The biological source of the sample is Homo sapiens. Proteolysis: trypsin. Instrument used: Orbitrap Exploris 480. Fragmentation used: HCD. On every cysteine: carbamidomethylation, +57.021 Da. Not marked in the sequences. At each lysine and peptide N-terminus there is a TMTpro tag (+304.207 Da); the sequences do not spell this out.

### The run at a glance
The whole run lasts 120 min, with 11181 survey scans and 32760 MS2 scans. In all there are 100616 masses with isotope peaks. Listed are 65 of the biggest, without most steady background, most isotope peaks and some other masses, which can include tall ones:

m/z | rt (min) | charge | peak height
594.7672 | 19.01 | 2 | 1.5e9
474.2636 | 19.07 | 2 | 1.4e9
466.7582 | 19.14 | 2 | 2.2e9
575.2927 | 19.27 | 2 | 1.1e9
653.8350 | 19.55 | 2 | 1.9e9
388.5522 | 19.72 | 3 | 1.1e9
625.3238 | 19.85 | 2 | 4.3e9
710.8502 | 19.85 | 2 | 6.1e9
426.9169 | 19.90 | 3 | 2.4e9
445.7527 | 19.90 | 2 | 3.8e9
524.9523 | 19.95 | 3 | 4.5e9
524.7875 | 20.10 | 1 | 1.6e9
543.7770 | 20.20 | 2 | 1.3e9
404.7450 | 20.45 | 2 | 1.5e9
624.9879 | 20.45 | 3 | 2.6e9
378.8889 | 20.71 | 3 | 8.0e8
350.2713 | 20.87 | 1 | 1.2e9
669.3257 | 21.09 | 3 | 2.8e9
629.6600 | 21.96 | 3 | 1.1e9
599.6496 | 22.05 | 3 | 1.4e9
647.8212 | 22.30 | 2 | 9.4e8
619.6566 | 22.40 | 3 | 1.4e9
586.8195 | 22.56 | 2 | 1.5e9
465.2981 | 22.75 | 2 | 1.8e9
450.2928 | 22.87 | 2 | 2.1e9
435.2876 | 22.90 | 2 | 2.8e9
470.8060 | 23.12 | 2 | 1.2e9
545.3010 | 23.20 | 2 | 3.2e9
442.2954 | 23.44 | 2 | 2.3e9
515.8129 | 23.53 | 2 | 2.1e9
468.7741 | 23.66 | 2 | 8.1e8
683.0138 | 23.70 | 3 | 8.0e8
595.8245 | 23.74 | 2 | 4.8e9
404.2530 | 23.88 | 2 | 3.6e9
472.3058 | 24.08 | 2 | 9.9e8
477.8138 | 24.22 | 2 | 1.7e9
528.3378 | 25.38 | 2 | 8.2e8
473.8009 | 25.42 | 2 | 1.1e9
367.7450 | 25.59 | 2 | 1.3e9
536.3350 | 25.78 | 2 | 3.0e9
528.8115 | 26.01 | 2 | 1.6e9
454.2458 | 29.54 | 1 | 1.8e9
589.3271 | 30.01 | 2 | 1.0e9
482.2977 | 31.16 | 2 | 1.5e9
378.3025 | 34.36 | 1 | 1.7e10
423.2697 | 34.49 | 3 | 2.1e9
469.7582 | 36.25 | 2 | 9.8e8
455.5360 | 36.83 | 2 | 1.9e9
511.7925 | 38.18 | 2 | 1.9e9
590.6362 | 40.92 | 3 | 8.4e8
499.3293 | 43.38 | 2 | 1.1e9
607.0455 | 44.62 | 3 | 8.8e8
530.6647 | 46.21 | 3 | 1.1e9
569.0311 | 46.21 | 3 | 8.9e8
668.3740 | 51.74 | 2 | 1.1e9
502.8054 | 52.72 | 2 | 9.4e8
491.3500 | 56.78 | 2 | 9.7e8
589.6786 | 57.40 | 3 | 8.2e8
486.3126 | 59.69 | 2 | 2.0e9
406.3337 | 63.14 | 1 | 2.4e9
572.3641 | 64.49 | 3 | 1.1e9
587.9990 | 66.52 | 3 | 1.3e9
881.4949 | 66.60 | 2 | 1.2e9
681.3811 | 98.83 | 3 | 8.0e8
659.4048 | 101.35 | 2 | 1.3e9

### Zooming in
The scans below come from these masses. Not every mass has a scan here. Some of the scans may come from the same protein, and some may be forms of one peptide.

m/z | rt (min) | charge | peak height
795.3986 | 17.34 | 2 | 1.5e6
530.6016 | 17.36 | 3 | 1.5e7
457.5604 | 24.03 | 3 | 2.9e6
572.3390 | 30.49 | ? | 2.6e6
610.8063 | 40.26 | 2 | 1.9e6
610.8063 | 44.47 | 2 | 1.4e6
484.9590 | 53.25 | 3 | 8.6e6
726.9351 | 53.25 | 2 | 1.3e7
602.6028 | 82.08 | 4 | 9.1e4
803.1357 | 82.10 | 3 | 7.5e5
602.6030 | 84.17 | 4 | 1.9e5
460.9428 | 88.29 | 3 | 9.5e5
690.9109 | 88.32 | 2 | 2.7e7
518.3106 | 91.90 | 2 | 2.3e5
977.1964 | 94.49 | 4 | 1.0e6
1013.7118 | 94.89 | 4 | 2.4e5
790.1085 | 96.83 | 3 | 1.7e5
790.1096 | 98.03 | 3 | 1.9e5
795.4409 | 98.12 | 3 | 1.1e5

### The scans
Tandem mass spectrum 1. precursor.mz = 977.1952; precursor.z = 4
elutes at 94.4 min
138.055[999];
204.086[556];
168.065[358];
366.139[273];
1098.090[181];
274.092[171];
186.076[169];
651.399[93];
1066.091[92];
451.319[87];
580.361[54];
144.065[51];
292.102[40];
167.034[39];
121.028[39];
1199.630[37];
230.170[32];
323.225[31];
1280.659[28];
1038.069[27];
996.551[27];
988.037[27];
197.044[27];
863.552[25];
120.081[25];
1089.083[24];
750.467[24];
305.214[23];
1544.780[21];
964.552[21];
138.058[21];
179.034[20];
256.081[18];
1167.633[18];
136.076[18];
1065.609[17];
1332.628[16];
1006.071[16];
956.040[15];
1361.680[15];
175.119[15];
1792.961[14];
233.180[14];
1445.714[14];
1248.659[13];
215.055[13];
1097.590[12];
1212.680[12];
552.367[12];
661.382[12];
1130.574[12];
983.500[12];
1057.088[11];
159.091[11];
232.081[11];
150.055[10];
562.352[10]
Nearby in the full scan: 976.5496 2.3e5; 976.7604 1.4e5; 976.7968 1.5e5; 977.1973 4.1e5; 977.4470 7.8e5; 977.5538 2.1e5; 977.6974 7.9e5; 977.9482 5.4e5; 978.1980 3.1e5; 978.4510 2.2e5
Possible sequences: {"N[+1913.6770]M[+15.9949]TLFSDLVAEK": "high, 90%"}
Source protein: Collagen alpha-2(VI) chain (COL6A2, P12110)
Fragment assignments:
120.081 → immonium F
138.055 → ox HexNAc fragment
144.065 → ox HexNAc fragment
168.065 → ox HexNAc-2H2O
186.076 → ox HexNAc-H2O
204.086 → ox HexNAc
274.092 → ox NeuAc-H2O
292.102 → ox NeuAc
305.214 → tag ion
366.139 → ox HexHexNAc
451.319 → y1
562.352 → y2-H2O
580.361 → y2
651.399 → y3
750.467 → y4
863.552 → y5
996.551 → Y0^2+
1065.609 → y7
1098.090 → Y1^2+
1199.630 → Y2^2+
1212.680 → y8
1280.659 → Y3^2+
1361.680 → Y4^2+

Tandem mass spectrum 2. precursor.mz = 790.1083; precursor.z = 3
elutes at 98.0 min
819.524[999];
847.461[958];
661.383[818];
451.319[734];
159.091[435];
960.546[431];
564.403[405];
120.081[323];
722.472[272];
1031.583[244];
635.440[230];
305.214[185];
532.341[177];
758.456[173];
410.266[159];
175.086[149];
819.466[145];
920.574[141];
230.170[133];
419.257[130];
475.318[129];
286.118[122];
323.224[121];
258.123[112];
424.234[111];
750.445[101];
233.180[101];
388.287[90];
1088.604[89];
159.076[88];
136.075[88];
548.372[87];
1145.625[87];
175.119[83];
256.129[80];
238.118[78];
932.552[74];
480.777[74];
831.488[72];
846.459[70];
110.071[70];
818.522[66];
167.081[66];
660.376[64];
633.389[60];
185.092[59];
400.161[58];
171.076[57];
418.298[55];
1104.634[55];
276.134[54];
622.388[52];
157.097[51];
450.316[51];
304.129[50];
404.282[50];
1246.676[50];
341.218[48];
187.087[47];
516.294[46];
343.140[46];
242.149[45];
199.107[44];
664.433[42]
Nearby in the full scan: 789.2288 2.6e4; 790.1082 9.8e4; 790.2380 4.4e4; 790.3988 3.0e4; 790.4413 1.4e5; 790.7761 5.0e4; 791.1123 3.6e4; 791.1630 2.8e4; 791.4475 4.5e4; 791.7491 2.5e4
Possible sequences: not identified

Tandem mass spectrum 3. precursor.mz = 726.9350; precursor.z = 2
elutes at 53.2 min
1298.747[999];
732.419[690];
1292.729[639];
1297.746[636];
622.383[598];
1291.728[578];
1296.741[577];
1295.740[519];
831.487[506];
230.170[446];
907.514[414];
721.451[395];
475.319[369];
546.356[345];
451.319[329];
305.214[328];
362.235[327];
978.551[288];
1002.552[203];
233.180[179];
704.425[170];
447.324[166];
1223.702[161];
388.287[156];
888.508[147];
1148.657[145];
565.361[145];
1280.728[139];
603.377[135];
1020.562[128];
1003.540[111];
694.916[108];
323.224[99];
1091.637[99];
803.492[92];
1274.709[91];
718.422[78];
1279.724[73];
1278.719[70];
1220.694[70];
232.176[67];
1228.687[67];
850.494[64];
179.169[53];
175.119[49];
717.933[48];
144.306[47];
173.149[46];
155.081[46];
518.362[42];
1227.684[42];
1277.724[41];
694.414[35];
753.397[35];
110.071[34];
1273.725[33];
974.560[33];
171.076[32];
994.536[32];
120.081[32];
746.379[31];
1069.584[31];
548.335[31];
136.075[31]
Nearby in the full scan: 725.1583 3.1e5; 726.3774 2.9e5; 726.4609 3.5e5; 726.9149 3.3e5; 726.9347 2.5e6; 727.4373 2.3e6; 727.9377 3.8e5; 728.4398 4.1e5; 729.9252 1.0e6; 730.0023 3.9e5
Possible sequences: {"GLAGEVGNK": "very high, 99%"}
Source protein: Collagen alpha-2(VI) chain (COL6A2, P12110)
Fragment assignments:
305.214 → tag ion
362.235 → b1
447.324 → a2
451.319 → y1
475.319 → b2
518.362 → a3
546.356 → b3
548.335 → y2-NH3
565.361 → y2
603.377 → b4
622.383 → y3
704.425 → y4-NH3
717.933 → parent-H2O^2+
718.422 → parent-NH3^2+
721.451 → y4
732.419 → b5
803.492 → a6
831.487 → b6
850.494 → y5
888.508 → b7
907.514 → y6
974.560 → a8
978.551 → y7
1002.552 → b8
1091.637 → y8

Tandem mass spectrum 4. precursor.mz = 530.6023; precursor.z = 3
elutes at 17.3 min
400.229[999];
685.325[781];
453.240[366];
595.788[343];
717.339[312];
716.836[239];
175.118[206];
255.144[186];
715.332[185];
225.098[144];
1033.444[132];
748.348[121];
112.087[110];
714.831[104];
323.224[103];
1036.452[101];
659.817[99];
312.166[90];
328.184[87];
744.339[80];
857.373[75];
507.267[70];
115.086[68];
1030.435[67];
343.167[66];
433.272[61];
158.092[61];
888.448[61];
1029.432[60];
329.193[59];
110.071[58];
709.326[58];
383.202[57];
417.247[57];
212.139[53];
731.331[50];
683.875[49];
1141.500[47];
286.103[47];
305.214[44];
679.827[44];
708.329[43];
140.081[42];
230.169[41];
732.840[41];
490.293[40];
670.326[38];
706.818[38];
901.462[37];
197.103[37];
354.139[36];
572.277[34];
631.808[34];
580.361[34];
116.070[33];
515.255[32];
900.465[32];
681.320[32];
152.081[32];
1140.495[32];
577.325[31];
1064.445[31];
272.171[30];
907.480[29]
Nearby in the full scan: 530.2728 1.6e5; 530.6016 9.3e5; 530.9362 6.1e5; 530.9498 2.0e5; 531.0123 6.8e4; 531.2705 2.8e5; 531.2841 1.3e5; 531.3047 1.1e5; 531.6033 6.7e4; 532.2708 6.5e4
Possible sequences: {"QGSRGDP[+15.9949]GDAGPR": "high, 90%"}
Source protein: Collagen alpha-2(VI) chain (COL6A2, P12110)
Fragment assignments:
112.087 → immonium R-NH3
158.092 → y1-NH3
175.118 → y1
255.144 → y2-NH3
272.171 → y2
286.103 → int GDP[+15.9949]
305.214 → tag ion
312.166 → y3-NH3
329.193 → y3
343.167 → y7^2+
383.202 → y4-NH3
400.229 → y4
433.272 → b1
453.240 → b6^2+
490.293 → b2
515.255 → y5
572.277 → y6
577.325 → b3
595.788 → b9^2+
659.817 → b11^2+
685.325 → y7
857.373 → y9
888.448 → b6-NH3
1140.495 → y12-NH3

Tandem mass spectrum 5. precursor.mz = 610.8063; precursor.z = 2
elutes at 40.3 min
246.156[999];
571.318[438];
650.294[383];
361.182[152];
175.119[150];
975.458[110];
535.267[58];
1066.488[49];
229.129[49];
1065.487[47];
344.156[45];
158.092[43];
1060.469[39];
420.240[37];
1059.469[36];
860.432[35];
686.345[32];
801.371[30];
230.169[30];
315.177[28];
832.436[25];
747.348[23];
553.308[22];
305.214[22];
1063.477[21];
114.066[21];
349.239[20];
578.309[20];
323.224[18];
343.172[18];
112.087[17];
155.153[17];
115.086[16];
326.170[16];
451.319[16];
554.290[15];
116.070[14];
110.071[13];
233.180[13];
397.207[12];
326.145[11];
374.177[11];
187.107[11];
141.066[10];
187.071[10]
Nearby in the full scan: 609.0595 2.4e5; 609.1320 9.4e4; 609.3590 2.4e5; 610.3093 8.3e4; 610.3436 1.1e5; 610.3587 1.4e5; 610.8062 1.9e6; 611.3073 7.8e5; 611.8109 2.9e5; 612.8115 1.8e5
Possible sequences: {"DDDPLN[+0.9840]AR": "very high, 99%"}
Source protein: Collagen alpha-2(VI) chain (COL6A2, P12110)
Fragment assignments:
112.087 → immonium R-NH3
158.092 → y1-NH3
175.119 → y1
187.071 → int N[+0.9840]A
229.129 → y2-NH3
246.156 → y2
305.214 → tag ion
326.170 → int DPL
343.172 → y3-H2O
344.156 → y3-NH3
361.182 → y3
397.207 → int PLN[+0.9840]A
420.240 → b1
535.267 → b2
554.290 → y5-NH3
571.318 → y5
650.294 → b3
686.345 → y6
747.348 → b4
801.371 → y7
832.436 → a5
860.432 → b5
975.458 → b6

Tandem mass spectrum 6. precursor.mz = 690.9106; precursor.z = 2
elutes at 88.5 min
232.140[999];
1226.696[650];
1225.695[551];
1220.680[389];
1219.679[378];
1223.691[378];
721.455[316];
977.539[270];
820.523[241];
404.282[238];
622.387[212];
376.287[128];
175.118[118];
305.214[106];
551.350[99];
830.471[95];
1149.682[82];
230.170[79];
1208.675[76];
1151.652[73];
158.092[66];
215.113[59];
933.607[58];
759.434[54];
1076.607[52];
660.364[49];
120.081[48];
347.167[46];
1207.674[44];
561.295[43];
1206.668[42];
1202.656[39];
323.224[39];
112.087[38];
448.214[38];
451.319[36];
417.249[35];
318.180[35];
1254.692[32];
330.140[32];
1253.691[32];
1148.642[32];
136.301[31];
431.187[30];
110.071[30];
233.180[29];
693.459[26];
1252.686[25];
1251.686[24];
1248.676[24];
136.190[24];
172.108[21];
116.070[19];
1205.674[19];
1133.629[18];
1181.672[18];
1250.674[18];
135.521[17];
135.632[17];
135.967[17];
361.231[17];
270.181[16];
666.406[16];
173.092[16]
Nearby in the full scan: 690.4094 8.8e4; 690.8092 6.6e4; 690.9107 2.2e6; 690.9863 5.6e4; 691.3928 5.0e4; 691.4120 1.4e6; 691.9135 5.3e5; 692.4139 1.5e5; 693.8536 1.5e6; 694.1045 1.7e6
Possible sequences: {"VFAVVITDGR": "very high, 99%"}
Source protein: Collagen alpha-2(VI) chain (COL6A2, P12110)
Fragment assignments:
112.087 → immonium R-NH3
120.081 → immonium F
158.092 → y1-NH3
175.118 → y1
215.113 → y2-NH3
232.140 → y2
270.181 → int AVV
305.214 → tag ion
318.180 → int FAV
330.140 → y3-NH3
347.167 → y3
376.287 → a1
404.282 → b1
417.249 → int FAVV
431.187 → y4-NH3
448.214 → y4
551.350 → b2
561.295 → y5
622.387 → b3
660.364 → y6
693.459 → a4
721.455 → b4
759.434 → y7
820.523 → b5
830.471 → y8
933.607 → b6
977.539 → y9
1149.682 → b8

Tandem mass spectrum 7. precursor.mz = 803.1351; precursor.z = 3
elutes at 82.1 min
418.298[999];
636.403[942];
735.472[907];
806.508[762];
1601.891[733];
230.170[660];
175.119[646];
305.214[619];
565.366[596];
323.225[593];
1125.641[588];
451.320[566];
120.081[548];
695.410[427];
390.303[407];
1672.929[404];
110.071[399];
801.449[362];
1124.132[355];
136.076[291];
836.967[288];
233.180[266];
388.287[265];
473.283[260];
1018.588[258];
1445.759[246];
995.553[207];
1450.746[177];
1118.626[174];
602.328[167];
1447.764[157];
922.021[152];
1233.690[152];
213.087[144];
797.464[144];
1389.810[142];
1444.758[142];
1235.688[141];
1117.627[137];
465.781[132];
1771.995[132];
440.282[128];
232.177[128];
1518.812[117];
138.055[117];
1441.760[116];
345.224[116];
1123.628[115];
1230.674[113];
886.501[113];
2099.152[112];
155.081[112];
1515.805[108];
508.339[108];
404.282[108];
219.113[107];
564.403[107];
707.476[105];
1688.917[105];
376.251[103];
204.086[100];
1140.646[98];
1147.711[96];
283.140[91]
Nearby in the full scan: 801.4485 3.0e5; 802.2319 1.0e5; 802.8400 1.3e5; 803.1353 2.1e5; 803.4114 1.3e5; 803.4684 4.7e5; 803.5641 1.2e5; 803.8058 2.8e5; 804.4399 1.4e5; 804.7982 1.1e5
Possible sequences: {"LFAVAPN[+0.9840]QNLKEQGLR": "very high, 99%"}
Source protein: Collagen alpha-2(VI) chain (COL6A2, P12110)
Fragment assignments:
120.081 → immonium F
175.119 → y1
213.087 → int PN[+0.9840]
219.113 → int FA
305.214 → tag ion
345.224 → y3
390.303 → a1
418.298 → b1
473.283 → y4
565.366 → b2
602.328 → y5
636.403 → b3
695.410 → y9^2+
707.476 → a4
735.472 → b4
797.464 → parent-NH3^3+
801.449 → y11^2+
806.508 → b5
836.967 → y12^2+
886.501 → y13^2+
922.021 → y14^2+
995.553 → y15^2+
1018.588 → b7
1147.711 → y7
1389.810 → y9
1601.891 → y11
1672.929 → y12
1771.995 → y13

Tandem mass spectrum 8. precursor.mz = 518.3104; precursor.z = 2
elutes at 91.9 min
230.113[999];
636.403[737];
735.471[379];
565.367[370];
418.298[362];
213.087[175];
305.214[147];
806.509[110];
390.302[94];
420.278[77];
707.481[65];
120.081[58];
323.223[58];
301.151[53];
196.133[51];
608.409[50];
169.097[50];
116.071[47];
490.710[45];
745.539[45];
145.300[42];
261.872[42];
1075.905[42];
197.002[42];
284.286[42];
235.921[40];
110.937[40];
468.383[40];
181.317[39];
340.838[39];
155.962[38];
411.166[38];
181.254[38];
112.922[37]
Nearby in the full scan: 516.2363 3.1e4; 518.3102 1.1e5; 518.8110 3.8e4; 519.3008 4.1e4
Against scan 7, this peptide measures about 1371.78 Da lighter. Shared peaks include that scan's b1, b2, b3, b4 and b5. Shifted by that mass: that scan's y11 to 230.113 (y2 here), y12 to 301.151 (y3 here).
Possible sequences: {"LFAVAPN": "high, 95%"}
Source protein: Collagen alpha-2(VI) chain (COL6A2, P12110)
Fragment assignments:
120.081 → immonium F
169.097 → int AP
213.087 → y2-NH3
230.113 → y2
301.151 → y3
305.214 → tag ion
390.302 → a1
418.298 → b1
565.367 → b2
608.409 → a3
636.403 → b3
707.481 → a4
735.471 → b4
806.509 → b5

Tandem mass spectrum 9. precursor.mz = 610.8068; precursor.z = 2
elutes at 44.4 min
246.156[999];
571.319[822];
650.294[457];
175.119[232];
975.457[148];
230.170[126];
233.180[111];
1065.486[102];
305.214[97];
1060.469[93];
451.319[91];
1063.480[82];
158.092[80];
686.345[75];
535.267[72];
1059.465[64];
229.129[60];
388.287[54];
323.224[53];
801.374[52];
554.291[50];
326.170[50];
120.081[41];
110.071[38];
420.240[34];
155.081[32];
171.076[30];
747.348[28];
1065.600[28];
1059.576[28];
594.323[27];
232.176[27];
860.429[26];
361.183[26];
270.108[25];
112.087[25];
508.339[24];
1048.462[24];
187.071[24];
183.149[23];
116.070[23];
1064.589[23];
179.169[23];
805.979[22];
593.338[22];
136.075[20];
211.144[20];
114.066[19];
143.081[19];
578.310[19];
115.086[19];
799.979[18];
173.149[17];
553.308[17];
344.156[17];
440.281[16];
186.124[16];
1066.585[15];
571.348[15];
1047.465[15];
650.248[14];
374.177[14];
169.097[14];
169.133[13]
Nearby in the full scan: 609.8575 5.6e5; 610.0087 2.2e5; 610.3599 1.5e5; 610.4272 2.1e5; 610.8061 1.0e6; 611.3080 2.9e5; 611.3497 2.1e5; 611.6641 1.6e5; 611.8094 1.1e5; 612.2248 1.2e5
Same precursor as scan 5, but 4 min later. The peaks in common include scan 5's b5, b6, y1, y2, y3, y5, y6 and y7.
Possible sequences: {"DDDPLN[+0.9840]AR": "very high, 99%"}
Source protein: Collagen alpha-2(VI) chain (COL6A2, P12110)
Fragment assignments:
112.087 → immonium R-NH3
158.092 → y1-NH3
175.119 → y1
183.149 → int PL-CO
187.071 → int N[+0.9840]A
211.144 → int PL
229.129 → y2-NH3
246.156 → y2
305.214 → tag ion
326.170 → int DPL
344.156 → y3-NH3
361.183 → y3
420.240 → b1
535.267 → b2
554.291 → y5-NH3
571.319 → y5
650.294 → b3
686.345 → y6
747.348 → b4
801.374 → y7
860.429 → b5
975.457 → b6

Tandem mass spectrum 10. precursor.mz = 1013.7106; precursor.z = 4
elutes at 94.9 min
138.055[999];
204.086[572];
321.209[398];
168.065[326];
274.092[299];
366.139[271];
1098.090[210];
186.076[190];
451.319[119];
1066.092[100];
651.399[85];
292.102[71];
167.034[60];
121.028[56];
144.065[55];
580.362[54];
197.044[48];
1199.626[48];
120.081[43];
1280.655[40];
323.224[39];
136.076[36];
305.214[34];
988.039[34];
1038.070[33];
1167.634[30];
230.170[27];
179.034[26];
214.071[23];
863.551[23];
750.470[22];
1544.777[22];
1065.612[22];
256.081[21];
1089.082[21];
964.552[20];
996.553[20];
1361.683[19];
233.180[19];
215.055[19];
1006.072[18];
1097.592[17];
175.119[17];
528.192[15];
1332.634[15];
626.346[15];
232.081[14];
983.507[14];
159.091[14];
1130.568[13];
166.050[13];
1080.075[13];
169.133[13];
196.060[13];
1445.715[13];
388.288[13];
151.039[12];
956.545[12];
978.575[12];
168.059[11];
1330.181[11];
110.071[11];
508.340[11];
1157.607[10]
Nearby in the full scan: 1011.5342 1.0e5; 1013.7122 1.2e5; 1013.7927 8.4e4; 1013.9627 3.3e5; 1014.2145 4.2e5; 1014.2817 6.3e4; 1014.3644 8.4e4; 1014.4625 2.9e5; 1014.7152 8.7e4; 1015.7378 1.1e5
Possible sequences: {"NM[+15.9949]TLFSDLVAEK, glycosylated (about 2060 Da of glycan, composition uncertain)": "high, 90%"}
Source protein: Collagen alpha-2(VI) chain (COL6A2, P12110)
Fragment assignments:
120.081 → immonium F
138.055 → ox HexNAc fragment
144.065 → ox HexNAc fragment
168.065 → ox HexNAc-2H2O
186.076 → ox HexNAc-H2O
204.086 → ox HexNAc
274.092 → ox NeuAc-H2O
292.102 → ox NeuAc
305.214 → tag ion
366.139 → ox HexHexNAc
451.319 → y1
528.192 → ox Hex2HexNAc
580.362 → y2
651.399 → y3
750.470 → y4
863.551 → y5
978.575 → y6
996.553 → Y0^2+
1065.612 → y7
1098.090 → Y1^2+
1199.626 → Y2^2+
1280.655 → Y3^2+
1361.683 → Y4^2+

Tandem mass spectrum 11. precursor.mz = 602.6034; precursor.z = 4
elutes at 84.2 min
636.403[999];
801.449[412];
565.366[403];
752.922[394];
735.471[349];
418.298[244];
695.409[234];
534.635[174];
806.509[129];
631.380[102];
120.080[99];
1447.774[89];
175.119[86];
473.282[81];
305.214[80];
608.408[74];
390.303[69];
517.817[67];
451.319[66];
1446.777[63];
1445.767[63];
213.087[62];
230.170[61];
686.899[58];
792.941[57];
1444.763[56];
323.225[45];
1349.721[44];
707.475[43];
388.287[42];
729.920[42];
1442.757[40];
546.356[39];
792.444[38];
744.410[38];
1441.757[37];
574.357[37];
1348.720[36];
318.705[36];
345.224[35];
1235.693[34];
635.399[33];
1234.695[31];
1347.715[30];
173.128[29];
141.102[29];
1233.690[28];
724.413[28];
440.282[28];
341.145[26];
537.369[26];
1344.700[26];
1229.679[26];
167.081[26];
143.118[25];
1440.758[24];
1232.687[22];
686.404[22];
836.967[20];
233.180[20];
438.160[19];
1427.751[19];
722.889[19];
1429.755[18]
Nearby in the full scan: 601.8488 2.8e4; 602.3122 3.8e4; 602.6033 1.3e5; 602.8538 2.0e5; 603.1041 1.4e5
The same neutral mass as scan 7, in a different charge state, but 2 min later. Shared peaks include that scan's b4, b5, y1, y3, y4, y9^2+, y11^2+ and y12^2+.
Possible sequences: {"LFAVAPN[+0.9840]QNLKEQGLR": "high, 95%"}
Source protein: Collagen alpha-2(VI) chain (COL6A2, P12110)
Fragment assignments:
120.080 → immonium F
175.119 → y1
213.087 → int PN[+0.9840]
305.214 → tag ion
341.145 → int PN[+0.9840]Q
345.224 → y3
390.303 → a1
418.298 → b1
473.282 → y4
517.817 → y6^2+
534.635 → y11^3+
537.369 → a2
565.366 → b2
574.357 → y7^2+
608.408 → a3
631.380 → y8^2+
636.403 → b3
686.404 → y9-H2O^2+
686.899 → y9-NH3^2+
695.409 → y9^2+
707.475 → a4
735.471 → b4
744.410 → y10-NH3^2+
752.922 → y10^2+
792.444 → y11-H2O^2+
792.941 → y11-NH3^2+
801.449 → y11^2+
806.509 → b5
836.967 → y12^2+

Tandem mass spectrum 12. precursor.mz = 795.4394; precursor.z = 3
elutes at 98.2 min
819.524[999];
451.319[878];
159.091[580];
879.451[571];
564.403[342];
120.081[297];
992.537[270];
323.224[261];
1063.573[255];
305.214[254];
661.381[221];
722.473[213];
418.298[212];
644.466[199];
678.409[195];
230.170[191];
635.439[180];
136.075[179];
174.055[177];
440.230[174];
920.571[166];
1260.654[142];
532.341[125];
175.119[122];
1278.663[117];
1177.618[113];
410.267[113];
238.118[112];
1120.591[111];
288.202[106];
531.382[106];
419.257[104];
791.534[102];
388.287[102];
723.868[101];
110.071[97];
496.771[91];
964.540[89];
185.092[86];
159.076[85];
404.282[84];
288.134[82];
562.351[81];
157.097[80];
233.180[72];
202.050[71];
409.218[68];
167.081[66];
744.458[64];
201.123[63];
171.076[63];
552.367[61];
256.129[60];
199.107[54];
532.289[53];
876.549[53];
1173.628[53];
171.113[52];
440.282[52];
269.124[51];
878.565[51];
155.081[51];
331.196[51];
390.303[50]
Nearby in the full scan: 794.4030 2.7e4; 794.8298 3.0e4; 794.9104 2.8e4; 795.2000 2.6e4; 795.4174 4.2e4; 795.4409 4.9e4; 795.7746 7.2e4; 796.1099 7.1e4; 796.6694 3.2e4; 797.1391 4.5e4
Possible sequences: {"NLEW[+31.9898]IAGGTWTPSALK": "high, 90%"}
Source protein: Collagen alpha-2(VI) chain (COL6A2, P12110)
Fragment assignments:
157.097 → int PS-CO
159.076 → int GT
159.091 → immonium W
167.081 → int PS-H2O
171.113 → int TP-CO
185.092 → int PS
199.107 → int TP
238.118 → int PSA-H2O
256.129 → int PSA
288.134 → int TW
305.214 → tag ion
410.267 → y5^2+
419.257 → b1
451.319 → y1
532.341 → b2
564.403 → y2
635.439 → y3
661.381 → b3
722.473 → y4
819.524 → y5
879.451 → b4
920.571 → y6
964.540 → a5
992.537 → b5
1063.573 → b6
1120.591 → b7
1177.618 → b8
1260.654 → b9-H2O
1278.663 → b9

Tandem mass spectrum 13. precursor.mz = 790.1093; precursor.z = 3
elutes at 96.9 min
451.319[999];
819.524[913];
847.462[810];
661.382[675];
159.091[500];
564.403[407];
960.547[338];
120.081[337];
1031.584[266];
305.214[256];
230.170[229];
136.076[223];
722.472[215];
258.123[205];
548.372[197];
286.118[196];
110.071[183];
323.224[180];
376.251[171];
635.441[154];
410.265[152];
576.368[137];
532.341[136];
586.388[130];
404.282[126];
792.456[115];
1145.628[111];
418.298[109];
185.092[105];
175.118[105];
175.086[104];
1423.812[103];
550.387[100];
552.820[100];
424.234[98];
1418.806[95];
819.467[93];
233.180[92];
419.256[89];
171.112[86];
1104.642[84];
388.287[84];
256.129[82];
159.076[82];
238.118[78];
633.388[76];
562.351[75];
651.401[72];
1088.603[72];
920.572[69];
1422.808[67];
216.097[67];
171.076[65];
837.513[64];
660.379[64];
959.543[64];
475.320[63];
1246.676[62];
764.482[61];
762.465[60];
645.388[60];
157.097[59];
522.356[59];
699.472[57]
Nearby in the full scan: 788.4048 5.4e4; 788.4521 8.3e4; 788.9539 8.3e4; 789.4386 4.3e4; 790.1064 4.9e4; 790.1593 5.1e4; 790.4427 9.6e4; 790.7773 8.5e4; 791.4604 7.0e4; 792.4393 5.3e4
Possible sequences: not identified

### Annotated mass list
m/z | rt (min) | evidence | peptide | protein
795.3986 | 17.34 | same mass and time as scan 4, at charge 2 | QGSRGDP[+15.9949]GDAGPR | COL6A2
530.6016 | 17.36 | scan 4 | QGSRGDP[+15.9949]GDAGPR | COL6A2
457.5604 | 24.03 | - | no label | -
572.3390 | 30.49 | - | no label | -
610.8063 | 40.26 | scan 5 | DDDPLN[+0.9840]AR | COL6A2
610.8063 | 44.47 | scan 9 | DDDPLN[+0.9840]AR | COL6A2
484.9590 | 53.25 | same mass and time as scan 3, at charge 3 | GLAGEVGNK | COL6A2
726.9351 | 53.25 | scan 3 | GLAGEVGNK | COL6A2
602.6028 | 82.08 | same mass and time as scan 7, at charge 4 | LFAVAPN[+0.9840]QNLKEQGLR | COL6A2
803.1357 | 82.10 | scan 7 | LFAVAPN[+0.9840]QNLKEQGLR | COL6A2
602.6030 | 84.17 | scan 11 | LFAVAPN[+0.9840]QNLKEQGLR | COL6A2
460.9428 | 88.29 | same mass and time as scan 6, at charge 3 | VFAVVITDGR | COL6A2
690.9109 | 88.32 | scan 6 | VFAVVITDGR | COL6A2
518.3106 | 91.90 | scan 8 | LFAVAPN | COL6A2
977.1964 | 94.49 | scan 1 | N[+1913.6770]M[+15.9949]TLFSDLVAEK | COL6A2
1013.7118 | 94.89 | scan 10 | NM[+15.9949]TLFSDLVAEK carrying about 2060 Da of N-glycan of unsettled composition | COL6A2
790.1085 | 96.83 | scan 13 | no label | -
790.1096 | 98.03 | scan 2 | no label | -
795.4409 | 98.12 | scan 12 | NLEW[+31.9898]IAGGTWTPSALK | COL6A2

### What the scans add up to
- Scans 1, 3, 4, 5, 6, 7, 8, 9, 10, 11 and 12: 8 peptides of Collagen alpha-2(VI) chain (COL6A2, P12110). These scans cover residues 187-202, 454-462, 486-498, 693-708, 725-734, 785-796 and 869-876 of its 1019 residues.